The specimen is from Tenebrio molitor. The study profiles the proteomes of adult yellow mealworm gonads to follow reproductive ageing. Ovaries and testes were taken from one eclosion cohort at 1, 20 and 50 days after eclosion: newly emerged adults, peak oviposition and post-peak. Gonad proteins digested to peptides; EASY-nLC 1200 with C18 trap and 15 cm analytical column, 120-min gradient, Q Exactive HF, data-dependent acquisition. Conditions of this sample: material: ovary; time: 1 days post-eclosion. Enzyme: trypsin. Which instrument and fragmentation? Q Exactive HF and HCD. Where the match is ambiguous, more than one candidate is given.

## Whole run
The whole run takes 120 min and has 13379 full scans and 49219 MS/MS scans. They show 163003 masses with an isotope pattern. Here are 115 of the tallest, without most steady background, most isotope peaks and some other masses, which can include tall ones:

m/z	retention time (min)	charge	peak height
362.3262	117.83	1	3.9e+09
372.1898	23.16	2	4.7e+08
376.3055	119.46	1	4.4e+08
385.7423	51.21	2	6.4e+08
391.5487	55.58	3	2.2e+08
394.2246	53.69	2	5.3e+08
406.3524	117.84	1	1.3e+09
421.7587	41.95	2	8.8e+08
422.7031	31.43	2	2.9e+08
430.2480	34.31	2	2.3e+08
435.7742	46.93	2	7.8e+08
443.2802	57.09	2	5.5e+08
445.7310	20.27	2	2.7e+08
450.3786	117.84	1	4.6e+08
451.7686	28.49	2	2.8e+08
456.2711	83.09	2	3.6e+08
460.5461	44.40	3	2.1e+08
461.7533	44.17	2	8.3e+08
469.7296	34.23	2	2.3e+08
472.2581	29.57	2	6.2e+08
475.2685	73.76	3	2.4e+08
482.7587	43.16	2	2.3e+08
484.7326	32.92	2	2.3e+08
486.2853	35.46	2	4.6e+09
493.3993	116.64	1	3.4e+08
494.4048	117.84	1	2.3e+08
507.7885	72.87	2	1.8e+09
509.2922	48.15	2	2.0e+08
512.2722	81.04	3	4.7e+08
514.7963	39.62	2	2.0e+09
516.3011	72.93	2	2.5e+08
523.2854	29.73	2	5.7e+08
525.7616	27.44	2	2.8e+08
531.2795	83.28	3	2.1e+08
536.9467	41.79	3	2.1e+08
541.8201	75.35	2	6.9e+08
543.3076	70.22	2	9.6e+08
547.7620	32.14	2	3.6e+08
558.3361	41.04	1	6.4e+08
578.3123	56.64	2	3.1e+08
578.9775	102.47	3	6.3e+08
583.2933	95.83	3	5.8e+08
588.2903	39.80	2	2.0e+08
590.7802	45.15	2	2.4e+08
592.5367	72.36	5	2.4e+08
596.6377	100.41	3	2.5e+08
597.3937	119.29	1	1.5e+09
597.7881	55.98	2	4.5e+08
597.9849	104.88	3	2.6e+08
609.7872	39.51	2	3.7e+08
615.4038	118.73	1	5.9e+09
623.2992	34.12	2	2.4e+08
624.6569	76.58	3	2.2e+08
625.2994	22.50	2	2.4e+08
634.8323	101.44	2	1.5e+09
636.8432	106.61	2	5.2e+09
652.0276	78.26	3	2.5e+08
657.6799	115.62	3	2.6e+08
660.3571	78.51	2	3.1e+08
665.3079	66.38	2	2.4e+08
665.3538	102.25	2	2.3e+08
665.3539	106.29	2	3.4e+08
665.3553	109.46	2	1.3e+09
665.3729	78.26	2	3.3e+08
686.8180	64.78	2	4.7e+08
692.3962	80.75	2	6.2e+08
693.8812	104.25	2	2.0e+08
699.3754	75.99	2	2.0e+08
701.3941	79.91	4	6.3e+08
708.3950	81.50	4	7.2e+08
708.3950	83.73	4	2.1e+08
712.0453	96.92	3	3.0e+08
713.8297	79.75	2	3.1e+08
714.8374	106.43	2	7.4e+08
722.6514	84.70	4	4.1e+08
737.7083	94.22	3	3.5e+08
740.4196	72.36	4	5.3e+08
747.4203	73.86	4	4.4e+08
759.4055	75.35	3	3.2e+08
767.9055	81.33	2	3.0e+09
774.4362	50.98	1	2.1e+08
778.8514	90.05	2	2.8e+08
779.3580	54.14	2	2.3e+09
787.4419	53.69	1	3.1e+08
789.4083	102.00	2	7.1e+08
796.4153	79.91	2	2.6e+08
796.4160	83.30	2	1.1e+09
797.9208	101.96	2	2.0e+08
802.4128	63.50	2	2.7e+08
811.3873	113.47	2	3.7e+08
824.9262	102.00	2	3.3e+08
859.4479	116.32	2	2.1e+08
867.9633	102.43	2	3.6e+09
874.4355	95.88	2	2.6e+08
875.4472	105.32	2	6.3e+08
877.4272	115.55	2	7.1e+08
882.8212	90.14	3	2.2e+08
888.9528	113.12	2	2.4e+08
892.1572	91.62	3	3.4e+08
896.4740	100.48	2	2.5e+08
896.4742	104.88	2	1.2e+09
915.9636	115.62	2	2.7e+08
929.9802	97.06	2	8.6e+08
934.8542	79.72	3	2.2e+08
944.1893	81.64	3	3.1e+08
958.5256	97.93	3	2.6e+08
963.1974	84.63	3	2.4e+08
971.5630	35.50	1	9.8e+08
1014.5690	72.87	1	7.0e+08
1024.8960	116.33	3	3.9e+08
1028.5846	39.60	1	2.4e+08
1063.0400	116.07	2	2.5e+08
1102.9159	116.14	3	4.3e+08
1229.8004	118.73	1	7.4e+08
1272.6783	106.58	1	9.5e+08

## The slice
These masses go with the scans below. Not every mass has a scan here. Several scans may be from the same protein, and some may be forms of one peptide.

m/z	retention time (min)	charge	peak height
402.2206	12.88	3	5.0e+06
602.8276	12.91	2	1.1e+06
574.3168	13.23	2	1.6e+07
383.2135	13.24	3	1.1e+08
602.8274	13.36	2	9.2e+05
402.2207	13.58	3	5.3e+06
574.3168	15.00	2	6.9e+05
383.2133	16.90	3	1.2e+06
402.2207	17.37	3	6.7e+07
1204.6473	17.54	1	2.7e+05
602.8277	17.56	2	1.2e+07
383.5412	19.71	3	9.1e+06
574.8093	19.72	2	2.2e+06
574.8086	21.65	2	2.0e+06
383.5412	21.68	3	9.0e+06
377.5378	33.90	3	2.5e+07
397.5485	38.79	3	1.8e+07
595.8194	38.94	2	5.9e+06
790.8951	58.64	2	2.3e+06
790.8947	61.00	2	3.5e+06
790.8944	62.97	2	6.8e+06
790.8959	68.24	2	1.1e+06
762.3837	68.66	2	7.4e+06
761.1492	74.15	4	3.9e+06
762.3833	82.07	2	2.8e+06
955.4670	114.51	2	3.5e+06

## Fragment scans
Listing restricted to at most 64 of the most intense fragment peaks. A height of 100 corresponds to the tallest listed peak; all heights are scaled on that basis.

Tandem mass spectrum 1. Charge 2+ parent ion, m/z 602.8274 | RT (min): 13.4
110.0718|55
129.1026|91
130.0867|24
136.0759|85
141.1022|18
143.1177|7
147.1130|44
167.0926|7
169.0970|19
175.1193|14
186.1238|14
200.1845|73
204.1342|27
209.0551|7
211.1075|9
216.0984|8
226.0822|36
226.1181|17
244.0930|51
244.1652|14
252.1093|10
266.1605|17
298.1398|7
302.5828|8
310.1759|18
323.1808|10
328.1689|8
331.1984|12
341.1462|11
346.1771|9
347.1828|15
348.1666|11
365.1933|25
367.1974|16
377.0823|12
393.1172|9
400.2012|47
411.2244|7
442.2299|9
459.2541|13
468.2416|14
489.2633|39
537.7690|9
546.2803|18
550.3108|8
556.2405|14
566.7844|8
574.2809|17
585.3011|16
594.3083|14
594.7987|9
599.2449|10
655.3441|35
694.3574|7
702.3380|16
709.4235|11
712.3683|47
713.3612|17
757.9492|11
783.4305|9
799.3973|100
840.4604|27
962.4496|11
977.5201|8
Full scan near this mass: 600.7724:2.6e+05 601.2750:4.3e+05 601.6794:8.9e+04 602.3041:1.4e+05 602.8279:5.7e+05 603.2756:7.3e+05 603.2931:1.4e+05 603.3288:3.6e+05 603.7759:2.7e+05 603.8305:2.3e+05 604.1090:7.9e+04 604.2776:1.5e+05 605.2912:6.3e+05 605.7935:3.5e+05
Leading candidate: LNHK(cam)PFTYK [more likely than not, 75%]
Marked peaks:
m/z 129.1026: y1-H2O
m/z 136.0759: imm(Y)
m/z 110.0718: imm(H)
m/z 147.1130: y1
m/z 489.2633: y7(2+)
m/z 655.3441: y5
m/z 840.4604: y6
m/z 365.1933: b3
m/z 130.0867: y1-NH3
m/z 546.2803: y8(2+)
m/z 310.1759: y2
m/z 347.1828: b3-H2O
m/z 594.3083: precursor-NH3(2+)
m/z 348.1666: b3-NH3
m/z 537.7690: y8-NH3(2+)
m/z 346.1771: PFT internal
m/z 211.1075: b2-NH3
m/z 977.5201: y7
m/z 550.3108: b4
m/z 411.2244: y3

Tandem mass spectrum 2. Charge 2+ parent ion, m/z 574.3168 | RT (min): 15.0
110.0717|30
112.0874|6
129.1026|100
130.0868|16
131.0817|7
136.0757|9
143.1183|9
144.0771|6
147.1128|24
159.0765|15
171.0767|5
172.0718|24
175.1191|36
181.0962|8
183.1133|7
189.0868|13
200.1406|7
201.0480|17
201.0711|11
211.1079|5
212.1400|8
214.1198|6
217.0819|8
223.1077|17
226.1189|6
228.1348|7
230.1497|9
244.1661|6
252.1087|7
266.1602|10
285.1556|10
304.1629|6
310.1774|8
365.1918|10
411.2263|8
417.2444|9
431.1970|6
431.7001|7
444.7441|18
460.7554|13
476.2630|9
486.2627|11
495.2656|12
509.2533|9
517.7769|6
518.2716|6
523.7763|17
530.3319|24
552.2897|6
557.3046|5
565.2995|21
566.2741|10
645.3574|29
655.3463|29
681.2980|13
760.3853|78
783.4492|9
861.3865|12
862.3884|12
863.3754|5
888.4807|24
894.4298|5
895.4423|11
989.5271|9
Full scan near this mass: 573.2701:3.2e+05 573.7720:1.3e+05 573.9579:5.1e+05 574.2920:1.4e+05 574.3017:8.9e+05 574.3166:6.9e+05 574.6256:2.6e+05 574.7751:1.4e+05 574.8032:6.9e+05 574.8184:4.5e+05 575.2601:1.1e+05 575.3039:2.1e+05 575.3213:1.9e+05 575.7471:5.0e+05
Leading candidate: LNHKPFTYK [almost certain, 99%]
Marked peaks:
m/z 129.1026: y1-H2O
m/z 110.0717: imm(H)
m/z 655.3463: y5
m/z 147.1128: y1
m/z 130.0868: y1-NH3
m/z 460.7554: y7(2+)
m/z 365.1918: b3
m/z 783.4492: y6
m/z 476.2630: b4-NH3
m/z 136.0757: imm(Y)
m/z 411.2263: y3
m/z 310.1774: y2
m/z 228.1348: b2
m/z 200.1406: a2
m/z 517.7769: y8(2+)
m/z 211.1079: b2-NH3
Probable second peptide in the scan: TGTKDDIIER [z=2] - b2 159.0765, y1 175.1191, y2 304.1629, y3 417.2444, y4 530.3319, y5 645.3574, y6 760.3853, y7 888.4807, y8 989.5271

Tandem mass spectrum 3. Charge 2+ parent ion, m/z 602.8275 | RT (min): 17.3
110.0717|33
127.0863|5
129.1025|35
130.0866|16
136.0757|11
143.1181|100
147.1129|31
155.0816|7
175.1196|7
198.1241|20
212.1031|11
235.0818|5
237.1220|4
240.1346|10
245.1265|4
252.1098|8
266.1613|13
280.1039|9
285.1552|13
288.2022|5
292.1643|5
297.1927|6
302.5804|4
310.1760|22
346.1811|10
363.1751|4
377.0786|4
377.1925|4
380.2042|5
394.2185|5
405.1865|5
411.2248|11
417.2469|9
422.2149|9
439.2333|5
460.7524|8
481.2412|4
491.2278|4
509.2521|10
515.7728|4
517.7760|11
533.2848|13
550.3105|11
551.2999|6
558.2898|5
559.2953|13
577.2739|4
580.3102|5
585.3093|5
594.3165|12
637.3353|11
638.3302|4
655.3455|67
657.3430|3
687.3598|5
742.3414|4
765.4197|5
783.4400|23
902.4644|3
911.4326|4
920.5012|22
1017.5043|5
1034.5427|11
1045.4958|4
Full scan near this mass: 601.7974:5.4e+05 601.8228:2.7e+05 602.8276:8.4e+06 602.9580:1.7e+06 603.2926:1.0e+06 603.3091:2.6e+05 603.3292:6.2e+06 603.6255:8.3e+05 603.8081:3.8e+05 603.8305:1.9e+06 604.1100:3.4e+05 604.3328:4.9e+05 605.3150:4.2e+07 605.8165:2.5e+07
Compared with scan 2, the neutral mass is about 57.02 Da heavier. The peaks in common include scan 2's y1, y2, y3, y5, y6, y7(2+) and y8(2+). Moved by the same mass: that scan's b2 to 285.1552, b3 to 422.2149.
Leading candidate: (cam)-LNHKPFTYK [highly likely, 90%]
Marked peaks:
m/z 143.1181: a1
m/z 655.3455: y5
m/z 129.1025: y1-H2O
m/z 110.0717: imm(H)
m/z 147.1129: y1
m/z 783.4400: y6
m/z 310.1760: y2
m/z 920.5012: y7
m/z 130.0866: y1-NH3
m/z 266.1613: HK internal
m/z 285.1552: b2
m/z 533.2848: b4-NH3
m/z 594.3165: precursor-NH3(2+)
m/z 550.3105: b4
m/z 1034.5427: y8
m/z 411.2248: y3
m/z 136.0757: imm(Y)
m/z 517.7760: y8(2+)
m/z 637.3353: y5-H2O
m/z 422.2149: b3
m/z 460.7524: y7(2+)
m/z 252.1098: NH internal
m/z 394.2185: a3
m/z 380.2042: NHK internal
m/z 405.1865: b3-NH3
m/z 292.1643: y2-H2O
m/z 558.2898: y4
m/z 439.2333: b7-H2O(2+)
m/z 245.1265: PF internal

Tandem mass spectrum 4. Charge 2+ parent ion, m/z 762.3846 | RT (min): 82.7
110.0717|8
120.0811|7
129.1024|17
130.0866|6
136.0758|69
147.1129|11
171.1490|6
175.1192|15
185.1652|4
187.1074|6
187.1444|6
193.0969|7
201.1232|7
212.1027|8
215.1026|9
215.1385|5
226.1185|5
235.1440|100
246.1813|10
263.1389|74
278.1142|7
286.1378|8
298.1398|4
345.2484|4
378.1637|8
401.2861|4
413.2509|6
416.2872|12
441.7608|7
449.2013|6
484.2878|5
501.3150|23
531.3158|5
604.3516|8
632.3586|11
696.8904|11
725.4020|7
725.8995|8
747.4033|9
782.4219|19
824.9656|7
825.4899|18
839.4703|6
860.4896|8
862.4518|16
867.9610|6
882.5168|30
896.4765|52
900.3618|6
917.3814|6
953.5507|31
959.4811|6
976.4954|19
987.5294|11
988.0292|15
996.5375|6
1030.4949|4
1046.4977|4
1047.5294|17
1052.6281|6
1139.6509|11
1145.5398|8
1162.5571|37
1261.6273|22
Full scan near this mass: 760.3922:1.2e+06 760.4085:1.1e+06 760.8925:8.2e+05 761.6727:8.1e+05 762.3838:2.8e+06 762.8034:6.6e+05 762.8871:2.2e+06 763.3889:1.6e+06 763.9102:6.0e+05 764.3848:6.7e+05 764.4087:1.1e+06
Leading candidate: VYVDANTETDAVVK [almost certain, 99%]
Marked peaks:
m/z 235.1440: a2
m/z 263.1389: b2
m/z 136.0758: imm(Y)
m/z 1162.5571: y11
m/z 1261.6273: y12
m/z 976.4954: y9
m/z 129.1024: y1-H2O
m/z 1047.5294: y10
m/z 862.4518: y8
m/z 416.2872: y4
m/z 147.1129: y1
m/z 632.3586: y6
m/z 246.1813: y2
m/z 215.1026: VD internal
m/z 286.1378: VDA internal
m/z 1145.5398: y11-NH3
m/z 378.1637: YVD internal
m/z 187.1074: VD-CO internal
m/z 130.0866: y1-NH3
m/z 449.2013: YVDA internal
m/z 531.3158: y5
m/z 345.2484: y3

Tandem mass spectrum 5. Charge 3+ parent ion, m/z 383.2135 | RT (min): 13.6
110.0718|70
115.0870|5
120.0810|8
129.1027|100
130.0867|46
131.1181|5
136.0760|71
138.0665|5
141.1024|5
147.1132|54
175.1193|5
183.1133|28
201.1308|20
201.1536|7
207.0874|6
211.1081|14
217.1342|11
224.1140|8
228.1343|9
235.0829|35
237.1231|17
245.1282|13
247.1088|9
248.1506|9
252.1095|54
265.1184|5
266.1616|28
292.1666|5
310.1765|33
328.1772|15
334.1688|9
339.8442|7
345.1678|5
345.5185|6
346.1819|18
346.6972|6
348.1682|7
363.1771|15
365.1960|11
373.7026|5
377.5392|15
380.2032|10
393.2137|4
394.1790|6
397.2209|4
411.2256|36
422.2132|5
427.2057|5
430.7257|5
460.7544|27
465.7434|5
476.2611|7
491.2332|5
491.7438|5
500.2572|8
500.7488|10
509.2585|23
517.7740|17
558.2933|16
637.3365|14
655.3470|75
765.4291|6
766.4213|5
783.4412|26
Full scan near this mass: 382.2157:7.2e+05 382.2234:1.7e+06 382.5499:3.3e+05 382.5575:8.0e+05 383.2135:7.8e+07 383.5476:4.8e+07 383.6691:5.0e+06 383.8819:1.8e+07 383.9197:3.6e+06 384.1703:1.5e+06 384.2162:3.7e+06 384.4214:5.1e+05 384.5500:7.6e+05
Same neutral mass as scan 2, at another charge. The peaks in common include that scan's b3, y1, y2, y3, y5, y6, y7(2+) and y8(2+).
Leading candidate: LNHKPFTYK [almost certain, 99%]
Marked peaks:
m/z 129.1027: y1-H2O
m/z 655.3470: y5
m/z 136.0760: imm(Y)
m/z 110.0718: imm(H)
m/z 252.1095: NH internal
m/z 147.1132: y1
m/z 130.0867: y1-NH3
m/z 411.2256: y3
m/z 310.1765: y2
m/z 266.1616: HK internal
m/z 460.7544: y7(2+)
m/z 783.4412: y6
m/z 509.2585: y8-NH3(2+)
m/z 517.7740: y8(2+)
m/z 237.1231: TY-CO internal
m/z 558.2933: y4
m/z 328.1772: y5(2+)
m/z 377.5392: precursor-NH3(3+)
m/z 211.1081: b2-NH3
m/z 637.3365: y5-H2O
m/z 245.1282: PF internal
m/z 217.1342: PF-CO internal
m/z 365.1960: b3
m/z 380.2032: NHK internal
m/z 228.1343: b2
m/z 247.1088: TY-H2O internal
m/z 120.0810: imm(F)
m/z 224.1140: NH-CO internal
m/z 348.1682: b3-NH3
m/z 476.2611: b4-NH3
m/z 765.4291: y6-H2O
m/z 345.5185: y8(3+)
m/z 292.1666: y2-H2O
m/z 766.4213: y6-NH3
m/z 265.1184: TY internal
m/z 393.2137: y3-H2O

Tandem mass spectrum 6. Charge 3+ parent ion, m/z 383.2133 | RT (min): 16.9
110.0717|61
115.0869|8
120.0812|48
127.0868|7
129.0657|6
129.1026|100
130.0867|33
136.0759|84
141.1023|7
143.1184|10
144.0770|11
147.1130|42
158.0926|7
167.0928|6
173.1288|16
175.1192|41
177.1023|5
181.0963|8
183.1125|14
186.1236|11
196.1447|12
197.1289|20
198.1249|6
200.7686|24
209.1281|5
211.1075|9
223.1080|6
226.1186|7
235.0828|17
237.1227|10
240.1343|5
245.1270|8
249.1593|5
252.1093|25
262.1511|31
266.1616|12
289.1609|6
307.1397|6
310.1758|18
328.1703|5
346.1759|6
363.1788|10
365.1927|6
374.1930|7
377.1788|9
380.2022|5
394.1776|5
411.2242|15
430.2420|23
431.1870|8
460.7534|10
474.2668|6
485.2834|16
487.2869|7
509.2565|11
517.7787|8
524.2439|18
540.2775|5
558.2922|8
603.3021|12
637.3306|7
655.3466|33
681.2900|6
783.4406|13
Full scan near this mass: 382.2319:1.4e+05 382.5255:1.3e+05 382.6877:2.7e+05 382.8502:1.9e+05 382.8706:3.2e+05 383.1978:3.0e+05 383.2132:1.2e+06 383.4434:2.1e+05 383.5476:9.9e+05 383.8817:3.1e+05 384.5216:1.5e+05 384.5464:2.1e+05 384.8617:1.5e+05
The same precursor as scan 5, but 3 min later. The peaks in common include scan 5's y1, y2, y3, y4, y5, y6, y7(2+) and y8(2+).
Leading candidate: LNHKPFTYK [almost certain, 99%]
Marked peaks:
m/z 129.1026: y1-H2O
m/z 136.0759: imm(Y)
m/z 110.0717: imm(H)
m/z 120.0812: imm(F)
m/z 147.1130: y1
m/z 655.3466: y5
m/z 130.0867: y1-NH3
m/z 252.1093: NH internal
m/z 310.1758: y2
m/z 411.2242: y3
m/z 783.4406: y6
m/z 266.1616: HK internal
m/z 509.2565: y8-NH3(2+)
m/z 460.7534: y7(2+)
m/z 211.1075: b2-NH3
m/z 517.7787: y8(2+)
m/z 558.2922: y4
m/z 245.1270: PF internal
m/z 637.3306: y5-H2O
m/z 346.1759: PFT internal
m/z 365.1927: b3
m/z 380.2022: NHK internal
m/z 540.2775: y4-H2O

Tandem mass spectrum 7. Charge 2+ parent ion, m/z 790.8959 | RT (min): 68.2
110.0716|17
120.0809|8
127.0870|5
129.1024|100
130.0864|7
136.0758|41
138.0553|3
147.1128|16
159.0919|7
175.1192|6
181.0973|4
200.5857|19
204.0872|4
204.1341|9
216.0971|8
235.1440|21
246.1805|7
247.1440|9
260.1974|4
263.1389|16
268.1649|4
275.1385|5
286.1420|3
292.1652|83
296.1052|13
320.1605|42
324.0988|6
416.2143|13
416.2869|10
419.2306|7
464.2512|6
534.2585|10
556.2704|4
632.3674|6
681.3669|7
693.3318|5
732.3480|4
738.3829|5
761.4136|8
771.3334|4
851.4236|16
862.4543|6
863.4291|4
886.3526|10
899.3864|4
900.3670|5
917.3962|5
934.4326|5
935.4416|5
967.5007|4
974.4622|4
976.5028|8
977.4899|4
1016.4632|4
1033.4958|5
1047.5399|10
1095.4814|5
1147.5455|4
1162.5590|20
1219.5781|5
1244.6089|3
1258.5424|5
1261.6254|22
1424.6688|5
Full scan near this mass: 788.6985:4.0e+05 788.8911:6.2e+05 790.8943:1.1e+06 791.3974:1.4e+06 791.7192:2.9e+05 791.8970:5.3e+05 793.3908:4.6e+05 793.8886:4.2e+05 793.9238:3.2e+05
Relative to scan 4, this peptide measures about 57.02 Da heavier. Recurring here: scan 4's y2, y4, y6, y8, y9, y10, y11 and y12. Shifted by that mass: scan 4's b2 to 320.1605.
Leading candidate: (cam)-VYVDANTETDAVVK [more likely than not, 80%]
Marked peaks:
m/z 129.1024: a1
m/z 292.1652: a2
m/z 320.1605: b2
m/z 136.0758: imm(Y)
m/z 1261.6254: y12
m/z 235.1440: YV-CO internal
m/z 1162.5590: y11
m/z 147.1128: y1
m/z 263.1389: YV internal
m/z 1047.5399: y10
m/z 416.2869: y4
m/z 534.2585: b4
m/z 761.4136: y7
m/z 976.5028: y9
m/z 216.0971: NT internal
m/z 419.2306: b3
m/z 130.0864: y1-NH3
m/z 246.1805: y2
m/z 632.3674: y6
m/z 862.4543: y8
m/z 1424.6688: y13
m/z 1244.6089: y12-NH3
m/z 286.1420: VDA internal

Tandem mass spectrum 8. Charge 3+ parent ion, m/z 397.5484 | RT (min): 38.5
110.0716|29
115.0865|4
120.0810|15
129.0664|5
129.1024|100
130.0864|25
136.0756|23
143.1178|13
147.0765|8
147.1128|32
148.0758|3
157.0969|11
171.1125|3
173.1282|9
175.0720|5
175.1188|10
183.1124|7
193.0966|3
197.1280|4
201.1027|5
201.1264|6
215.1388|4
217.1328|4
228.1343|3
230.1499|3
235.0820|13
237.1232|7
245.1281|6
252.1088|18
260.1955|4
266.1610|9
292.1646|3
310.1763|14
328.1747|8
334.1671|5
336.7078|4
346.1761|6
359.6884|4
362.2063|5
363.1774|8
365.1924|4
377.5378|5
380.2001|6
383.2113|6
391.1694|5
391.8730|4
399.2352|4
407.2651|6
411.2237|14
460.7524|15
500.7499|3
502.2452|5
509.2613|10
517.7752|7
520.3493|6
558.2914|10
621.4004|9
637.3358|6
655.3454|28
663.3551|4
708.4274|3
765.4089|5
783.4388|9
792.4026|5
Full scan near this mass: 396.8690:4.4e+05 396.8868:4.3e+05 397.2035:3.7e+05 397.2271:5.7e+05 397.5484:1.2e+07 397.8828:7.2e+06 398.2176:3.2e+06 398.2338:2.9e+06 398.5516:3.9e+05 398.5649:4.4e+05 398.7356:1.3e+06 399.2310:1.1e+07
Relative to scan 3, this peptide measures about 14.02 Da lighter. The peaks in common include scan 3's y1, y2, y3, y4, y5, y6, y7(2+) and y8(2+).
Leading candidate: (carb)-LNHKPFTYK [highly likely, 85%]
Marked peaks:
m/z 129.1024: a1
m/z 147.1128: y1
m/z 110.0716: imm(H)
m/z 655.3454: y5
m/z 130.0864: y1-NH3
m/z 136.0756: imm(Y)
m/z 252.1088: NH internal
m/z 460.7524: y7(2+)
m/z 120.0810: imm(F)
m/z 411.2237: y3
m/z 310.1763: y2
m/z 157.0969: b1
m/z 509.2613: y8-NH3(2+)
m/z 558.2914: y4
m/z 783.4388: y6
m/z 266.1610: HK internal
m/z 147.0765: y2-NH3(2+)
m/z 328.1747: y5(2+)
m/z 517.7752: y8(2+)
m/z 380.2001: a3
m/z 346.1761: PFT internal
m/z 245.1281: PF internal
m/z 637.3358: y5-H2O
m/z 391.1694: b3-NH3
m/z 217.1328: PF-CO internal
m/z 391.8730: precursor-NH3(3+)
m/z 292.1646: y2-H2O

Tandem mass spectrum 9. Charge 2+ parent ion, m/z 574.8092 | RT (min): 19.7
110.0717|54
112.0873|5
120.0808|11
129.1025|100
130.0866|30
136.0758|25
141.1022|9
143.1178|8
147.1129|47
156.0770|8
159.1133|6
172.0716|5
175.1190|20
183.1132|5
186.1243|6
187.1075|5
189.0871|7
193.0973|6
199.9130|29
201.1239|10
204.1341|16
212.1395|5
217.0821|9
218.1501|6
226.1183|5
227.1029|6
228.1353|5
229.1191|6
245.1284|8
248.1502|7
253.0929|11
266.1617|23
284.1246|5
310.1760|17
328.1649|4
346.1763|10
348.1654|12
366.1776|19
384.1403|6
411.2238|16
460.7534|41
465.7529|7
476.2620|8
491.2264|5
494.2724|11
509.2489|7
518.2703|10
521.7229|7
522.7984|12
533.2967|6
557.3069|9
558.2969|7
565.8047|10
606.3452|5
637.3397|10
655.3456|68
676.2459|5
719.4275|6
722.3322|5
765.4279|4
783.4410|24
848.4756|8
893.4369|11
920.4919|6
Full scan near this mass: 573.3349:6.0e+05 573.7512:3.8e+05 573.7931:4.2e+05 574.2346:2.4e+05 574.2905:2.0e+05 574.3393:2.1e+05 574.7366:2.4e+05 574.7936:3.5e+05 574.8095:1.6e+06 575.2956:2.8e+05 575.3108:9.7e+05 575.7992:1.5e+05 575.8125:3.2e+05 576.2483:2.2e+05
Relative to scan 2, this peptide measures about 0.98 Da heavier. The peaks in common include scan 2's y1, y2, y3, y5, y6 and y7(2+). Moved by the same mass, divided by the ion's charge: that scan's b2 to 229.1191, b3 to 366.1776, y8(2+) to 518.2703.
Leading candidate: LN(deam)HKPFTYK [almost certain, 99%]
Marked peaks:
m/z 129.1025: y1-H2O
m/z 655.3456: y5
m/z 110.0717: imm(H)
m/z 147.1129: y1
m/z 460.7534: y7(2+)
m/z 130.0866: y1-NH3
m/z 136.0758: imm(Y)
m/z 783.4410: y6
m/z 266.1617: HK internal
m/z 366.1776: b3
m/z 310.1760: y2
m/z 411.2238: y3
m/z 348.1654: b3-H2O
m/z 253.0929: N(deam)H internal
m/z 494.2724: b4
m/z 120.0808: imm(F)
m/z 565.8047: precursor-H2O(2+)
m/z 201.1239: a2
m/z 346.1763: PFT internal
m/z 518.2703: y8(2+)
m/z 637.3397: y5-H2O
m/z 476.2620: b4-H2O
m/z 245.1284: PF internal
m/z 558.2969: y4
m/z 920.4919: y7
m/z 229.1191: b2
m/z 765.4279: y6-H2O
m/z 328.1649: PFT-H2O internal

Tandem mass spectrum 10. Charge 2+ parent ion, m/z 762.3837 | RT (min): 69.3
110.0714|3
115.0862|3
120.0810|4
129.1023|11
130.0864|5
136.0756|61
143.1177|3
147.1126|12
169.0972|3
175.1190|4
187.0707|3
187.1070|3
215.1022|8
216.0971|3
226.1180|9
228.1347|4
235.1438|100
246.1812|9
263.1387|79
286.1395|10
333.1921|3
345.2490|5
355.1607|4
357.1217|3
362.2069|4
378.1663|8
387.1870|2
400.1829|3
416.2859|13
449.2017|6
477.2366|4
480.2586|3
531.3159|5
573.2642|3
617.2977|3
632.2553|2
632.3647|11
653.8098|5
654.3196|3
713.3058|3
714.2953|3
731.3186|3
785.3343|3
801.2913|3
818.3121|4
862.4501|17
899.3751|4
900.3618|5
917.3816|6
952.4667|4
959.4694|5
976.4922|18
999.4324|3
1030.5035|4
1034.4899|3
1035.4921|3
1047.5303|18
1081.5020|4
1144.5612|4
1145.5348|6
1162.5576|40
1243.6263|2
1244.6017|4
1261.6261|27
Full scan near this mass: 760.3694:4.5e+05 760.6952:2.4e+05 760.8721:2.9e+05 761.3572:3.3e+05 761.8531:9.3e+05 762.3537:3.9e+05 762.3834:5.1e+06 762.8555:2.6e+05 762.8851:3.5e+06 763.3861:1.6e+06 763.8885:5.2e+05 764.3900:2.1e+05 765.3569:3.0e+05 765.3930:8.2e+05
The same precursor as scan 4, but 13 min earlier. Recurring here: scan 4's y4, y5, y6, y8, y9, y10, y11 and y12.
Leading candidate: VYVDANTETDAVVK [almost certain, 99%]
Marked peaks:
m/z 235.1438: a2
m/z 263.1387: b2
m/z 136.0756: imm(Y)
m/z 1162.5576: y11
m/z 1261.6261: y12
m/z 976.4922: y9
m/z 1047.5303: y10
m/z 862.4501: y8
m/z 416.2859: y4
m/z 147.1126: y1
m/z 632.3647: y6
m/z 129.1023: y1-H2O
m/z 286.1395: VDA internal
m/z 246.1812: y2
m/z 378.1663: YVD internal
m/z 215.1022: VD internal
m/z 449.2017: YVDA internal
m/z 1145.5348: y11-NH3
m/z 959.4694: y9-NH3
m/z 531.3159: y5
m/z 345.2490: y3
m/z 130.0864: y1-NH3
m/z 1244.6017: y12-NH3
m/z 362.2069: b3
m/z 1030.5035: y10-NH3
m/z 477.2366: b4
m/z 400.1829: VDAN internal
m/z 573.2642: y11-NH3(2+)
m/z 187.1070: VD-CO internal
m/z 216.0971: NT internal
m/z 187.0707: DA internal
m/z 1243.6263: y12-H2O
m/z 387.1870: TDAV internal

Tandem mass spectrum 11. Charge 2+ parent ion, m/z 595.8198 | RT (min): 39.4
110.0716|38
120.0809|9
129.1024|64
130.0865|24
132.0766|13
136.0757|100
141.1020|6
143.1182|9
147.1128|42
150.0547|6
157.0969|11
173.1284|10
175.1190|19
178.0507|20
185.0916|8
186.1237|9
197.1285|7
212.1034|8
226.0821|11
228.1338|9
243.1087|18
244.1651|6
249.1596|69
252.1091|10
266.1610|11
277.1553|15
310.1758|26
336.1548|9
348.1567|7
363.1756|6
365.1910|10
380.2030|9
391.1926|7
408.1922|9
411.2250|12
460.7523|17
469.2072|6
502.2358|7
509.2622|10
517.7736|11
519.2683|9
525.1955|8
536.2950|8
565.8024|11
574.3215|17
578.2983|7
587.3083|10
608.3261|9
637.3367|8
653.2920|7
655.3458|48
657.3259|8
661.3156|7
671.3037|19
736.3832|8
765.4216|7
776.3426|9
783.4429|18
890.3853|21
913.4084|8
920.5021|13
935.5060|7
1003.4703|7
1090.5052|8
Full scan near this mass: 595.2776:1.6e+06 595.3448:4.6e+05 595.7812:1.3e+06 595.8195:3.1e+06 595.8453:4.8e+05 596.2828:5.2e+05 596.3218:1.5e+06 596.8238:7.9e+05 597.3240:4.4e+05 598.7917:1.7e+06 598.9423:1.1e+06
Same neutral mass as scan 8, at another charge. Recurring here: that scan's b1, y1, y2, y3, y5, y6, y7(2+) and y8(2+).
Leading candidate: (carb)-LNHKPFTYK [highly likely, 90%]
Marked peaks:
m/z 136.0757: imm(Y)
m/z 129.1024: a1
m/z 655.3458: y5
m/z 147.1128: y1
m/z 110.0716: imm(H)
m/z 310.1758: y2
m/z 130.0865: y1-NH3
m/z 783.4429: y6
m/z 460.7523: y7(2+)
m/z 920.5021: y7
m/z 411.2250: y3
m/z 157.0969: b1
m/z 517.7736: y8(2+)
m/z 266.1610: HK internal
m/z 252.1091: NH internal
m/z 509.2622: y8-NH3(2+)
m/z 587.3083: precursor-NH3(2+)
m/z 519.2683: b4-NH3
m/z 120.0809: imm(F)
m/z 380.2030: a3
m/z 637.3367: y5-H2O
m/z 536.2950: b4
m/z 765.4216: y6-H2O

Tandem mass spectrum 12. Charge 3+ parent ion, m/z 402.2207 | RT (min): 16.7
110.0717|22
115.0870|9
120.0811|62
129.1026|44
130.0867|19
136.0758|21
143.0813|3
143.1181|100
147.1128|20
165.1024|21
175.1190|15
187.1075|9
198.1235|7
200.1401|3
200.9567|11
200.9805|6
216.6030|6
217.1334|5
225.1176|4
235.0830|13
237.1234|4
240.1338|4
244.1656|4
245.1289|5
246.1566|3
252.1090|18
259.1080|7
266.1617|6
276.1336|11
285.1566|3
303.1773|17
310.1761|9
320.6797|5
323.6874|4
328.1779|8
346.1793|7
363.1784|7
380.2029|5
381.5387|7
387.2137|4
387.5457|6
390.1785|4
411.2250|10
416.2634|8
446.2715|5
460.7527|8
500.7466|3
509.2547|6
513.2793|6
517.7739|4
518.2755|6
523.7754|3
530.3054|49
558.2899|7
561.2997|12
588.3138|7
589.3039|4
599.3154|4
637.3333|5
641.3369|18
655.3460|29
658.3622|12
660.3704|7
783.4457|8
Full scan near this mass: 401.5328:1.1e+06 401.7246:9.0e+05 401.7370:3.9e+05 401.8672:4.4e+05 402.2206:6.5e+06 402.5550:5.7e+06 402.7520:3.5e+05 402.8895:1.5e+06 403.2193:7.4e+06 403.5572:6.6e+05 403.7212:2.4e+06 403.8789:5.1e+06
Same neutral mass as scan 3, at another charge. Shared peaks include scan 3's y1, y2, y3, y4, y5, y6, y7(2+) and y8(2+).
Leading candidate: (cam)-LNHKPFTYK [more likely than not, 80%]
Marked peaks:
m/z 143.1181: a1
m/z 120.0811: imm(F)
m/z 129.1026: y1-H2O
m/z 655.3460: y5
m/z 110.0717: imm(H)
m/z 136.0758: imm(Y)
m/z 147.1128: y1
m/z 130.0867: y1-NH3
m/z 252.1090: NH internal
m/z 411.2250: y3
m/z 310.1761: y2
m/z 783.4457: y6
m/z 460.7527: y7(2+)
m/z 328.1779: y5(2+)
m/z 558.2899: y4
m/z 346.1793: PFT internal
m/z 266.1617: HK internal
m/z 509.2547: y8-NH3(2+)
m/z 518.2755: y8(2+) iso1
m/z 245.1289: PF internal
m/z 217.1334: PF-CO internal
m/z 380.2029: NHK internal
m/z 637.3333: y5-H2O
m/z 517.7739: y8(2+)
m/z 285.1566: b2

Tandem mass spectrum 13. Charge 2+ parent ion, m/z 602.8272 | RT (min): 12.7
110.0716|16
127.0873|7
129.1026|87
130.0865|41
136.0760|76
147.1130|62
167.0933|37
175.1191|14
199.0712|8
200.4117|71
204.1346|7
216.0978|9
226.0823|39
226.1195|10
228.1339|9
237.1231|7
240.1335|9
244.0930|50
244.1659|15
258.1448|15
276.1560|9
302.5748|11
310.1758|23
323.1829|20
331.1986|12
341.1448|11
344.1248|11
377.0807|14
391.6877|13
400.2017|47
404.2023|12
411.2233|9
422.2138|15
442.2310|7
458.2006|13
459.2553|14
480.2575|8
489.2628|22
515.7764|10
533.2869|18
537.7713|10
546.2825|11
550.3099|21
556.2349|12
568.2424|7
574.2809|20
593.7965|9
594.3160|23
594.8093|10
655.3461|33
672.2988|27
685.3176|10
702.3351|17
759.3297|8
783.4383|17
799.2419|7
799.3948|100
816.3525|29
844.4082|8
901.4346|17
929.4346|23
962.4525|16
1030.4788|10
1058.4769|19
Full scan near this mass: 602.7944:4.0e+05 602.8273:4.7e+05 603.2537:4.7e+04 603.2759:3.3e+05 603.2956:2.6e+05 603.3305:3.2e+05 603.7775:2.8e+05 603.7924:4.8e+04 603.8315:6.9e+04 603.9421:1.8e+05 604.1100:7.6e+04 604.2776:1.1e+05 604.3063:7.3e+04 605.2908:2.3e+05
Same precursor as scan 3, but 5 min earlier. A modification may sit on another residue here, which would move the fragments between the two sites. Recurring here: that scan's b3, b4, y1, y2, y3, y5 and y6.
Leading candidate: LNH(cam)KPFTYK [highly likely, 90%]
Marked peaks:
m/z 129.1026: y1-H2O
m/z 136.0760: imm(Y)
m/z 147.1130: y1
m/z 130.0865: y1-NH3
m/z 655.3461: y5
m/z 594.3160: precursor-NH3(2+)
m/z 310.1758: y2
m/z 489.2628: y7(2+)
m/z 550.3099: b4
m/z 533.2869: b4-NH3
m/z 783.4383: y6
m/z 110.0716: imm(H)
m/z 422.2138: b3
m/z 404.2023: b3-H2O
m/z 546.2825: y8(2+)
m/z 537.7713: y8-NH3(2+)
m/z 411.2233: y3
m/z 228.1339: b2
m/z 480.2575: y7-H2O(2+)

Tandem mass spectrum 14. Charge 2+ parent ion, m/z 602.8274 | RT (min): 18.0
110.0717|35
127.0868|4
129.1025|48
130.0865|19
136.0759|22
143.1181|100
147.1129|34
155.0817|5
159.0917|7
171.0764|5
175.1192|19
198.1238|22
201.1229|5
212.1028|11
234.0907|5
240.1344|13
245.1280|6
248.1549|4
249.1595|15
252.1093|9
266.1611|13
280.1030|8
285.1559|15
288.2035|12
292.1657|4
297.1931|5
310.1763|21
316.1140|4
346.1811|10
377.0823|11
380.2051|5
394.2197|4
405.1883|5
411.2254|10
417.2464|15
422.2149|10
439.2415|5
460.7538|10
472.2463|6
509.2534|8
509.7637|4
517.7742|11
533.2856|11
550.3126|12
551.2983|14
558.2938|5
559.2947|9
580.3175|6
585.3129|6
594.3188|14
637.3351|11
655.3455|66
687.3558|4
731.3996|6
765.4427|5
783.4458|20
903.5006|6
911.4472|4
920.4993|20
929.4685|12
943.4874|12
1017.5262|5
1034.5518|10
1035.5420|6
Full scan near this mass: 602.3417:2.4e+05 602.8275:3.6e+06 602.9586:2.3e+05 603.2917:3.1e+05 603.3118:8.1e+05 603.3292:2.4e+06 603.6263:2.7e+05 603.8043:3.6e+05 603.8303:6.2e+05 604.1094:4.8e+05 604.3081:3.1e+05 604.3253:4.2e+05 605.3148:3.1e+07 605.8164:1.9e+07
Same precursor as scan 3. Shared peaks include scan 3's y3, y4, y5, y6, y7, y7(2+), y8 and y8(2+).
Leading candidate: (cam)-LNHKPFTYK [highly likely, 90%]
Marked peaks:
m/z 143.1181: a1
m/z 655.3455: y5
m/z 129.1025: y1-H2O
m/z 110.0717: imm(H)
m/z 147.1129: y1
m/z 136.0759: imm(Y)
m/z 310.1763: y2
m/z 920.4993: y7
m/z 783.4458: y6
m/z 130.0865: y1-NH3
m/z 285.1559: b2
m/z 594.3188: precursor-NH3(2+)
m/z 266.1611: HK internal
m/z 550.3126: b4
m/z 533.2856: b4-NH3
m/z 517.7742: y8(2+)
m/z 637.3351: y5-H2O
m/z 422.2149: b3
m/z 411.2254: y3
m/z 1034.5518: y8
m/z 460.7538: y7(2+)
m/z 252.1093: NH internal
m/z 245.1280: PF internal
m/z 380.2051: NHK internal
m/z 558.2938: y4
m/z 439.2415: b7-H2O(2+)
m/z 405.1883: b3-NH3
m/z 292.1657: y2-H2O
m/z 394.2197: a3

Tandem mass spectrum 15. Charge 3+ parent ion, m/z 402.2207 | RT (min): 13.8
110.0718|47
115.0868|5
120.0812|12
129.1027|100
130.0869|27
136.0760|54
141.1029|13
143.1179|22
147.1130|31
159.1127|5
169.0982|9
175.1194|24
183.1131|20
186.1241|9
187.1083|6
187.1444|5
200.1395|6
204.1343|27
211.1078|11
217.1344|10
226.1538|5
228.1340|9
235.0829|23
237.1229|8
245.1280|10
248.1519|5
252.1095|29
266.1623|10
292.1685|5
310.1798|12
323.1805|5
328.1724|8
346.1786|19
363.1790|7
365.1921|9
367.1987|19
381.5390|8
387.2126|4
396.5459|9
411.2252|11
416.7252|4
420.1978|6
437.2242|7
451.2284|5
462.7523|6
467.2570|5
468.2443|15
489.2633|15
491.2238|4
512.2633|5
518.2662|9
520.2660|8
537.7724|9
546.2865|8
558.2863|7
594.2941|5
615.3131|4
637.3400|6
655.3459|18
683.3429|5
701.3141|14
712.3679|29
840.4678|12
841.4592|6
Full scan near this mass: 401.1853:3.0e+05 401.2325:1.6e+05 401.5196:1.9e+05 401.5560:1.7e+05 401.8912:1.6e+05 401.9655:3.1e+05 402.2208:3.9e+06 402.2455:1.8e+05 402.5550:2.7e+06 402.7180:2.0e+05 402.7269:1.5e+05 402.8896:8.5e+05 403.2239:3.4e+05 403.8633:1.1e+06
Same neutral mass as scan 14, at another charge, but 4 min earlier. A modification may sit on another residue here, which would move the fragments between the two sites. Shared peaks include that scan's y1, y2, y3, y4 and y5.
Leading candidate: LNHK(cam)PFTYK [about even, 60%]; LNH(cam)KPFTYK [less likely, 10%]
Positional isomers that this scan does not fully resolve.
Marked peaks, assuming the first:
m/z 129.1027: y1-H2O
m/z 136.0760: imm(Y)
m/z 110.0718: imm(H)
m/z 147.1130: y1
m/z 130.0869: y1-NH3
m/z 346.1786: PFT internal
m/z 655.3459: y5
m/z 489.2633: y7(2+)
m/z 120.0812: imm(F)
m/z 840.4678: y6
m/z 310.1798: y2
m/z 411.2252: y3
m/z 211.1078: b2-NH3
m/z 537.7724: y8-NH3(2+)
m/z 396.5459: precursor-NH3(3+)
m/z 365.1921: b3
m/z 228.1340: b2
m/z 546.2865: y8(2+)
m/z 328.1724: y5(2+)
m/z 558.2863: y4
m/z 437.2242: NHK(cam) internal
m/z 637.3400: y5-H2O
m/z 200.1395: a2
m/z 292.1685: y2-H2O

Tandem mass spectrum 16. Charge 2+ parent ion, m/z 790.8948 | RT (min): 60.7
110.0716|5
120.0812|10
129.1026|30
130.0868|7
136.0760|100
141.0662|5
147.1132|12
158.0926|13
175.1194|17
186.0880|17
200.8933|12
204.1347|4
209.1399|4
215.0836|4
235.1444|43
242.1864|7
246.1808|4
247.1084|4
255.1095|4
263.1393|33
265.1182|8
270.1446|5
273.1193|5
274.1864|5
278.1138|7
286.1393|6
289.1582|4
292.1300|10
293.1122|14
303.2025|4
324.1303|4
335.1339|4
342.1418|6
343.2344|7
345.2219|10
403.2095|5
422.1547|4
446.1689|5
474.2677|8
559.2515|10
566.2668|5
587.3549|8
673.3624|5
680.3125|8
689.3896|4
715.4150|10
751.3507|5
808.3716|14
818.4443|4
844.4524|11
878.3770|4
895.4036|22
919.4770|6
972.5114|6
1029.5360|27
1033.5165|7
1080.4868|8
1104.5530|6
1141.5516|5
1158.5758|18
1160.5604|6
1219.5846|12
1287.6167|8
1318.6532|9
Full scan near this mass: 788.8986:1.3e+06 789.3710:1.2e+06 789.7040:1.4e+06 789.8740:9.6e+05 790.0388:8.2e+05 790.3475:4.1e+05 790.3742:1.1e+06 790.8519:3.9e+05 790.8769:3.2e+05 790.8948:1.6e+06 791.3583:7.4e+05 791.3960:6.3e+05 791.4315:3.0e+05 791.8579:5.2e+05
Relative to scan 4, the neutral mass is about 57.02 Da heavier. The peaks in common include that scan's b2, y1 and y2. Moved by the same mass: scan 4's y6 to 689.3896, y8 to 919.4770, y9 to 1033.5165, y10 to 1104.5530, y11 to 1219.5846.
Leading candidate: VYVDANTETD(cam)AVVK [more likely than not, 65%]; VYVDANTE(cam)TDAVVK [less likely, 5%]
Positional isomers that this scan does not fully resolve.
Marked peaks, assuming the first:
m/z 136.0760: imm(Y)
m/z 235.1444: a2
m/z 263.1393: b2
m/z 129.1026: y1-H2O
m/z 147.1132: y1
m/z 1219.5846: y11
m/z 1318.6532: y12
m/z 130.0868: y1-NH3
m/z 1033.5165: y9
m/z 919.4770: y8
m/z 1104.5530: y10
m/z 286.1393: VDA internal
m/z 246.1808: y2
m/z 689.3896: y6

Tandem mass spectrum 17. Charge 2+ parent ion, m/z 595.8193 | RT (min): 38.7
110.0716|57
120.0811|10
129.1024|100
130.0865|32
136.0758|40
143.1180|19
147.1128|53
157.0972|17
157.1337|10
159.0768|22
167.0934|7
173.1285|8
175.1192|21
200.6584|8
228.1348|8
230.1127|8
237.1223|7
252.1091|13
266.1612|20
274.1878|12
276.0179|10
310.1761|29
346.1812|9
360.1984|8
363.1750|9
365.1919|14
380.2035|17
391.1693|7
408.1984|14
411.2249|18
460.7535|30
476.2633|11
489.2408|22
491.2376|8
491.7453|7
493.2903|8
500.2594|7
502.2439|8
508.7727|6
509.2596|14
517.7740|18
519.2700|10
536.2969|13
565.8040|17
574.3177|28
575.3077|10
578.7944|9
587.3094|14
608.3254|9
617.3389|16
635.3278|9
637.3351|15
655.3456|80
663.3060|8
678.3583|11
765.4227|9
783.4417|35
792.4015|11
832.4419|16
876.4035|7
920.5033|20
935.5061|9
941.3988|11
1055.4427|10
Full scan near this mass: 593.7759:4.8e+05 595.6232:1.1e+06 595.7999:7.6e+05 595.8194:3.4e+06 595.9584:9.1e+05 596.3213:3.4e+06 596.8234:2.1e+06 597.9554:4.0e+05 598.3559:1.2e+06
Same neutral mass as scan 8, at another charge and at about the same time. Shared peaks include scan 8's b1, y1, y2, y3, y5, y6, y7(2+) and y8(2+).
Leading candidate: (carb)-LNHKPFTYK [highly likely, 90%]
Marked peaks:
m/z 129.1024: a1
m/z 655.3456: y5
m/z 110.0716: imm(H)
m/z 147.1128: y1
m/z 136.0758: imm(Y)
m/z 783.4417: y6
m/z 130.0865: y1-NH3
m/z 460.7535: y7(2+)
m/z 310.1761: y2
m/z 920.5033: y7
m/z 266.1612: HK internal
m/z 411.2249: y3
m/z 517.7740: y8(2+)
m/z 380.2035: a3
m/z 157.0972: b1
m/z 637.3351: y5-H2O
m/z 509.2596: y8-NH3(2+)
m/z 408.1984: b3
m/z 587.3094: precursor-NH3(2+)
m/z 252.1091: NH internal
m/z 536.2969: b4
m/z 519.2700: b4-NH3
m/z 120.0811: imm(F)
m/z 765.4227: y6-H2O
m/z 391.1693: b3-NH3
m/z 508.7727: y8-H2O(2+)

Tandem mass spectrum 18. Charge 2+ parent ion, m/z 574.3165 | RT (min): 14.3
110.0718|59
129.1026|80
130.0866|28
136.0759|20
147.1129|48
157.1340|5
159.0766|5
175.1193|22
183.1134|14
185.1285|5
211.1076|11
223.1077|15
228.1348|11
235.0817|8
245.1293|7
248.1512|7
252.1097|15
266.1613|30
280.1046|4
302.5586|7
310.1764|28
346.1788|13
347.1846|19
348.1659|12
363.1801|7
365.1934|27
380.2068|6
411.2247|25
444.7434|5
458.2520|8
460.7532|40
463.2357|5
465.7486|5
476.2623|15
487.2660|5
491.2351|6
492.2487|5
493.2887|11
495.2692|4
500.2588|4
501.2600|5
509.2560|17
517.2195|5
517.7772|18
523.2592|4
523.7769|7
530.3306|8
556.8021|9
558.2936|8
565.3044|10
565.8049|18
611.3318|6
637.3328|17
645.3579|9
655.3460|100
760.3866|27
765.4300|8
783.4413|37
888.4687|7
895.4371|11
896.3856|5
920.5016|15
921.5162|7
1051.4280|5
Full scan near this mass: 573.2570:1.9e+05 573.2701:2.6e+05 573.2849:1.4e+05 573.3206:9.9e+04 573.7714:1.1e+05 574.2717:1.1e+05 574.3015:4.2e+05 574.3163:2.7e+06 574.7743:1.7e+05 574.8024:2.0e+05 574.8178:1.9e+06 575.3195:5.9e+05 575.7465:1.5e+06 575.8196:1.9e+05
Same neutral mass as scan 5, at another charge. Recurring here: that scan's y1, y2, y3, y4, y5, y6, y7(2+) and y8(2+).
Leading candidate: LNHKPFTYK [almost certain, 99%]
Marked peaks:
m/z 655.3460: y5
m/z 129.1026: y1-H2O
m/z 110.0718: imm(H)
m/z 147.1129: y1
m/z 460.7532: y7(2+)
m/z 783.4413: y6
m/z 266.1613: HK internal
m/z 310.1764: y2
m/z 130.0866: y1-NH3
m/z 365.1934: b3
m/z 411.2247: y3
m/z 136.0759: imm(Y)
m/z 347.1846: b3-H2O
m/z 517.7772: y8(2+)
m/z 565.8049: precursor-NH3(2+)
m/z 637.3328: y5-H2O
m/z 476.2623: b4-NH3
m/z 252.1097: NH internal
m/z 920.5016: y7
m/z 346.1788: PFT internal
m/z 348.1659: b3-NH3
m/z 211.1076: b2-NH3
m/z 228.1348: b2
m/z 493.2887: b4
m/z 558.2936: y4
m/z 765.4300: y6-H2O
m/z 245.1293: PF internal
m/z 380.2068: NHK internal
m/z 501.2600: b8(2+)

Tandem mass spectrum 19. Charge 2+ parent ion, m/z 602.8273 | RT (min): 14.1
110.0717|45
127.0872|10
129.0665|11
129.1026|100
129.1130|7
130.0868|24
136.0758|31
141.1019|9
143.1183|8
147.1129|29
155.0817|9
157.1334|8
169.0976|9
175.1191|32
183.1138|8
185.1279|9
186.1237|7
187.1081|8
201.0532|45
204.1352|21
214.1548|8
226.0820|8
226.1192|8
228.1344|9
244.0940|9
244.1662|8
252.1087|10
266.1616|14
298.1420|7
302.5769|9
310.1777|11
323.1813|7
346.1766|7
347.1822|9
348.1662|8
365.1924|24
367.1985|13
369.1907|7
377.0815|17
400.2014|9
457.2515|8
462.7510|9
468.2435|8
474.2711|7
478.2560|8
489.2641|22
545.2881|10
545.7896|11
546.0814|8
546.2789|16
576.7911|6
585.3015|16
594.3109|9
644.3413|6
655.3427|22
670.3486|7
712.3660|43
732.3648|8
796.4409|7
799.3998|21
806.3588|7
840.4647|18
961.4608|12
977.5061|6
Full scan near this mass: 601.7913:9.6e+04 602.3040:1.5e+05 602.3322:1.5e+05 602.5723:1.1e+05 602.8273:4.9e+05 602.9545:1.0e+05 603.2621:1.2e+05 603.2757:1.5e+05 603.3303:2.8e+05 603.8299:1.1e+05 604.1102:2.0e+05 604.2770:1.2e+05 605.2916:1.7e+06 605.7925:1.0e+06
Leading candidate: LNHKPFTYK(cam) [less likely, 25%]; LNHK(cam)PFTYK [less likely, 10%]
Positional isomers that this scan does not fully resolve.
Marked peaks, assuming the first:
m/z 110.0717: imm(H)
m/z 712.3660: y5
m/z 136.0758: imm(Y)
m/z 365.1924: b3
m/z 489.2641: y7(2+)
m/z 204.1352: y1
m/z 840.4647: y6
m/z 546.2789: y8(2+)
m/z 367.1985: y2
m/z 228.1344: b2
m/z 347.1822: b3-H2O
m/z 594.3109: precursor-NH3(2+)
m/z 468.2435: y3
m/z 348.1662: b3-NH3
m/z 187.1081: y1-NH3
m/z 346.1766: PFT internal
m/z 186.1237: y1-H2O
m/z 474.2711: KPFT internal
m/z 977.5061: y7

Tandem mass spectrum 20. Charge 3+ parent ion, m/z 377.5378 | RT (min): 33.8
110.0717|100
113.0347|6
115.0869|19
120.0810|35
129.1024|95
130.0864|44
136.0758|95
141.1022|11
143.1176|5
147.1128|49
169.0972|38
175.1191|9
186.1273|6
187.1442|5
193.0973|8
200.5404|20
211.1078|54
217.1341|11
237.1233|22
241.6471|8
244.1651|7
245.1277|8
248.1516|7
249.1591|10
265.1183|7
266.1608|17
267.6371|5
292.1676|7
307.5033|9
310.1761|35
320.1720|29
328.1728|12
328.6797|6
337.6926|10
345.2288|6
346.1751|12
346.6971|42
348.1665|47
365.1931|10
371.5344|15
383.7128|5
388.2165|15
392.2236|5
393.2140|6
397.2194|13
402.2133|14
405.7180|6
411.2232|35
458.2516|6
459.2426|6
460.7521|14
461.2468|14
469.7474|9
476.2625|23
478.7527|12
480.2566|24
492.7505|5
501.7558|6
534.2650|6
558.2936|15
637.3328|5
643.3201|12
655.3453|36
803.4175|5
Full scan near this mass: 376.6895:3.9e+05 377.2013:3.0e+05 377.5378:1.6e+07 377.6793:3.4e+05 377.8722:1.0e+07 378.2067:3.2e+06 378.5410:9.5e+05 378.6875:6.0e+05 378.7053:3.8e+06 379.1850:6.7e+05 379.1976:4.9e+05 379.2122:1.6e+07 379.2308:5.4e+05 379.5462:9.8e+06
Compared with scan 6, this peptide measures about 17.03 Da lighter. Recurring here: that scan's y1, y2, y3, y4, y5 and y7(2+). Shifted by that mass: scan 6's b3 to 348.1665.
Leading candidate: LN(-nh3)HKPFTYK [more likely than not, 75%]
Marked peaks:
m/z 110.0717: imm(H)
m/z 136.0758: imm(Y)
m/z 129.1024: y1-H2O
m/z 211.1078: b2
m/z 147.1128: y1
m/z 348.1665: b3
m/z 130.0864: y1-NH3
m/z 655.3453: y5
m/z 310.1761: y2
m/z 411.2232: y3
m/z 120.0810: imm(F)
m/z 320.1720: a3
m/z 476.2625: b4
m/z 237.1233: TY-CO internal
m/z 266.1608: HK internal
m/z 558.2936: y4
m/z 371.5344: precursor-H2O(3+)
m/z 460.7521: y7(2+)
m/z 402.2133: b7-H2O(2+)
m/z 346.1751: PFT internal
m/z 328.1728: y5(2+)
m/z 217.1341: PF-CO internal
m/z 307.5033: y7(3+)
m/z 245.1277: PF internal
m/z 193.0973: b2-H2O
m/z 265.1183: TY internal
m/z 292.1676: y2-H2O
m/z 458.2516: b4-H2O
m/z 393.2140: y3-H2O
m/z 637.3328: y5-H2O
m/z 803.4175: b7-H2O
m/z 492.7505: b8(2+)
m/z 383.7128: y6-NH3(2+)
m/z 392.2236: y6(2+)

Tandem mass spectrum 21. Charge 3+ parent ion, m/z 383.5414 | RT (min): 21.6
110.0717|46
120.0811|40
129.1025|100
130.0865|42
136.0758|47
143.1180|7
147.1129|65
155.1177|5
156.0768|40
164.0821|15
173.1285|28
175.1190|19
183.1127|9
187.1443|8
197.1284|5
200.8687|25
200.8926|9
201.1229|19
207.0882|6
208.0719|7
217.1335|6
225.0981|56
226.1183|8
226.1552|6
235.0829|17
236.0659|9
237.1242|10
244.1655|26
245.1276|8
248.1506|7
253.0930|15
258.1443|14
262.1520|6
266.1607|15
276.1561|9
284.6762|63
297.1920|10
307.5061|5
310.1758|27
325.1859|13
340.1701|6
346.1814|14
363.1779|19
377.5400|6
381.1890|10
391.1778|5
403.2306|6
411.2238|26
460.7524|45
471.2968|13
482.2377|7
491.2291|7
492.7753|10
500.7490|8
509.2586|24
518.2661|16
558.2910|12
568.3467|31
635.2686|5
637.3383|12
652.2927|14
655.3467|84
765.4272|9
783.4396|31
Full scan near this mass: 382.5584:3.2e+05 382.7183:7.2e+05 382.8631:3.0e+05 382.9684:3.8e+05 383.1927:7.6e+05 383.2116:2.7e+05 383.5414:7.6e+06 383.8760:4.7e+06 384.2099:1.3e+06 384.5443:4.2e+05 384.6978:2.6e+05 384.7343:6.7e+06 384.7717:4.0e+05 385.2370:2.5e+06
The same neutral mass as scan 9, at another charge, but 2 min later. Shared peaks include scan 9's y1, y2, y3, y4, y5, y6, y7(2+) and y8(2+).
Leading candidate: LN(deam)HKPFTYK [almost certain, 99%]
Marked peaks:
m/z 129.1025: y1-H2O
m/z 655.3467: y5
m/z 147.1129: y1
m/z 225.0981: N(deam)H-CO internal
m/z 136.0758: imm(Y)
m/z 110.0717: imm(H)
m/z 460.7524: y7(2+)
m/z 130.0865: y1-NH3
m/z 120.0811: imm(F)
m/z 783.4396: y6
m/z 310.1758: y2
m/z 411.2238: y3
m/z 509.2586: y8-H2O(2+)
m/z 201.1229: a2
m/z 518.2661: y8(2+)
m/z 266.1607: HK internal
m/z 253.0930: N(deam)H internal
m/z 637.3383: y5-H2O
m/z 558.2910: y4
m/z 381.1890: N(deam)HK internal
m/z 765.4272: y6-H2O
m/z 245.1276: PF internal
m/z 226.1552: KP internal
m/z 377.5400: precursor-H2O(3+)
m/z 217.1335: PF-CO internal
m/z 307.5061: y7(3+)

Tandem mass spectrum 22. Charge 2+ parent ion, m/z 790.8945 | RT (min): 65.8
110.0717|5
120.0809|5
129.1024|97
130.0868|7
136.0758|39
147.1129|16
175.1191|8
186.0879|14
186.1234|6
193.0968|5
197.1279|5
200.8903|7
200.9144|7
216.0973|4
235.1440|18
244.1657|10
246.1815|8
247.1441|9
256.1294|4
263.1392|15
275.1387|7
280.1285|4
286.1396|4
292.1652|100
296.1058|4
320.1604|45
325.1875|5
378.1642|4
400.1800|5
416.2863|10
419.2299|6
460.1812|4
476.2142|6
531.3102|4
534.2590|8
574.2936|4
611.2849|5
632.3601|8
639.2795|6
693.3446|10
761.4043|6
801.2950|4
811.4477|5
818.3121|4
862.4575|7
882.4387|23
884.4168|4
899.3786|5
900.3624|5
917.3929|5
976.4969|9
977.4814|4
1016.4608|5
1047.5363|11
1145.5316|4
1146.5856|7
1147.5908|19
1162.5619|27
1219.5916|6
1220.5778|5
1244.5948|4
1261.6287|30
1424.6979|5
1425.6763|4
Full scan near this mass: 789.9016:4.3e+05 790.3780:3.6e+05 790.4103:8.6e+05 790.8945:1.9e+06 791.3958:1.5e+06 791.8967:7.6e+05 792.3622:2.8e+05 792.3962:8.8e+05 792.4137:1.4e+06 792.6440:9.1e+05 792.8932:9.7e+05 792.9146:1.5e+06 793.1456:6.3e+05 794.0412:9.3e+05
Compared with scan 4, this peptide measures about 57.02 Da heavier. Recurring here: that scan's y4, y5, y6, y8, y9, y10, y11 and y12. Shifted by that mass: that scan's b2 to 320.1604.
Leading candidate: (cam)-VYVDANTETDAVVK [highly likely, 85%]
Marked peaks:
m/z 292.1652: a2
m/z 129.1024: a1
m/z 320.1604: b2
m/z 136.0758: imm(Y)
m/z 1261.6287: y12
m/z 1162.5619: y11
m/z 235.1440: YV-CO internal
m/z 147.1129: y1
m/z 263.1392: YV internal
m/z 186.0879: AN internal
m/z 1047.5363: y10
m/z 416.2863: y4
m/z 976.4969: y9
m/z 632.3601: y6
m/z 534.2590: b4
m/z 246.1815: y2
m/z 130.0868: y1-NH3
m/z 862.4575: y8
m/z 761.4043: y7
m/z 419.2299: b3
m/z 400.1800: VDAN internal
m/z 1424.6979: y13
m/z 378.1642: YVD internal
m/z 1145.5316: y11-NH3
m/z 216.0973: NT internal
m/z 1244.5948: y12-NH3
m/z 286.1396: VDA internal
m/z 531.3102: y5

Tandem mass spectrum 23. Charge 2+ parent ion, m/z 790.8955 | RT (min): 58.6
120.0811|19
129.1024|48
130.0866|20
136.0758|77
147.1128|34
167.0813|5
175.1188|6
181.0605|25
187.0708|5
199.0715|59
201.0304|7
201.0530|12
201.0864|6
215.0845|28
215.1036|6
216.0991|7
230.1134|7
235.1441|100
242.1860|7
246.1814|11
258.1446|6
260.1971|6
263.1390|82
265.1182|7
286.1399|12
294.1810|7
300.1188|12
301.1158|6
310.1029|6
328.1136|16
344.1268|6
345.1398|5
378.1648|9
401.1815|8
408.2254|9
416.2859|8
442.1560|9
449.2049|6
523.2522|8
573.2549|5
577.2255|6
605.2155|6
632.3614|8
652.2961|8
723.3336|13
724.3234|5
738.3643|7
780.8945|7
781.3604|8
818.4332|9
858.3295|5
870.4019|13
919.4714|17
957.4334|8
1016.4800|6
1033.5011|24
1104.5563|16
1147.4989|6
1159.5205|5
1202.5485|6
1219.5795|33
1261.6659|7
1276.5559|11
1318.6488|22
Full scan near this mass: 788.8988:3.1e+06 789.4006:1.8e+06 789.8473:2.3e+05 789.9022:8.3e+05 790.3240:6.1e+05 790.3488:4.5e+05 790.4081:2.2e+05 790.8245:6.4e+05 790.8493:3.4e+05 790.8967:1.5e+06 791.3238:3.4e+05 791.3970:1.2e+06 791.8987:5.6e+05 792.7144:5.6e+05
The same precursor as scan 22, but 7 min earlier. A modification may sit on another residue here, which would move the fragments between the two sites. The peaks in common include that scan's y1, y2, y4 and y6.
Leading candidate: VYVDANTE(cam)TDAVVK [more likely than not, 70%]
Marked peaks:
m/z 235.1441: a2
m/z 263.1390: b2
m/z 136.0758: imm(Y)
m/z 129.1024: y1-H2O
m/z 147.1128: y1
m/z 1219.5795: y11
m/z 1318.6488: y12
m/z 130.0866: y1-NH3
m/z 919.4714: y8
m/z 1104.5563: y10
m/z 286.1399: VDA internal
m/z 246.1814: y2
m/z 378.1648: YVD internal
m/z 818.4332: y7
m/z 416.2859: y4
m/z 632.3614: y6
m/z 216.0991: NT internal
m/z 449.2049: YVDA internal
m/z 1202.5485: y11-NH3
m/z 1016.4800: y9-NH3
m/z 215.1036: VD internal
m/z 1147.4989: b10-H2O
m/z 301.1158: DAN internal
m/z 187.0708: DA internal

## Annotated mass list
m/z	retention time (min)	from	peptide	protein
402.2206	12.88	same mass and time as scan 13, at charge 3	LNH(cam)KPFTYK	Uncharacterized protein (A0A8J6H608)
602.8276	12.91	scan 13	LNH(cam)KPFTYK	Uncharacterized protein (A0A8J6H608)
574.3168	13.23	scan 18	LNHKPFTYK	Uncharacterized protein (A0A8J6H608)
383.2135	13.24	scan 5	LNHKPFTYK	Uncharacterized protein (A0A8J6H608)
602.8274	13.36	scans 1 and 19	LNHK(cam)PFTYK (uncertain)	Uncharacterized protein (A0A8J6H608), if the peptide is right
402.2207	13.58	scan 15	LNHK(cam)PFTYK (uncertain)	Uncharacterized protein (A0A8J6H608), if the peptide is right
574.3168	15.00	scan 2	LNHKPFTYK	Uncharacterized protein (A0A8J6H608)
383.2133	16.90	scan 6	LNHKPFTYK	Uncharacterized protein (A0A8J6H608)
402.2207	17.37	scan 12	(cam)-LNHKPFTYK (uncertain)	Uncharacterized protein (A0A8J6H608), if the peptide is right
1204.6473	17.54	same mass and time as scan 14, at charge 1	(cam)-LNHKPFTYK	Uncharacterized protein (A0A8J6H608)
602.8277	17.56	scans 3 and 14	(cam)-LNHKPFTYK	Uncharacterized protein (A0A8J6H608)
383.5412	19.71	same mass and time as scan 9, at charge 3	LN(deam)HKPFTYK	Uncharacterized protein (A0A8J6H608)
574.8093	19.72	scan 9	LN(deam)HKPFTYK	Uncharacterized protein (A0A8J6H608)
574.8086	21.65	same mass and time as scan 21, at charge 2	LN(deam)HKPFTYK	Uncharacterized protein (A0A8J6H608)
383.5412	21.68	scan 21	LN(deam)HKPFTYK	Uncharacterized protein (A0A8J6H608)
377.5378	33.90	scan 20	LN(-nh3)HKPFTYK (uncertain)	Uncharacterized protein (A0A8J6H608), if the peptide is right
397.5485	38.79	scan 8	(carb)-LNHKPFTYK	Uncharacterized protein (A0A8J6H608)
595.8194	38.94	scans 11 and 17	(carb)-LNHKPFTYK	Uncharacterized protein (A0A8J6H608)
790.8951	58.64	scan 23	VYVDANTE(cam)TDAVVK (uncertain)	Uncharacterized protein (A0A8J6H608), if the peptide is right
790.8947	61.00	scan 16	VYVDANTETD(cam)AVVK (uncertain)	Uncharacterized protein (A0A8J6H608), if the peptide is right
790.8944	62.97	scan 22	(cam)-VYVDANTETDAVVK	Uncharacterized protein (A0A8J6H608)
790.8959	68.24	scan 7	(cam)-VYVDANTETDAVVK (uncertain)	Uncharacterized protein (A0A8J6H608), if the peptide is right
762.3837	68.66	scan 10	VYVDANTETDAVVK	Uncharacterized protein (A0A8J6H608)
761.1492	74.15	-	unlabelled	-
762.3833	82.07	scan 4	VYVDANTETDAVVK	Uncharacterized protein (A0A8J6H608)
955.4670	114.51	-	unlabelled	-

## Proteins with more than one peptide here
- Scans 2, 3, 4, 5, 6, 8, 9, 10, 11, 13, 14, 17, 18, 21 and 22: 2 peptides of Uncharacterized protein (GEV33_014427, A0A8J6H608). These scans cover residues 499-521 of its 915 residues. Scans 1, 7, 12, 15, 16, 19, 20 and 23 may belong here too.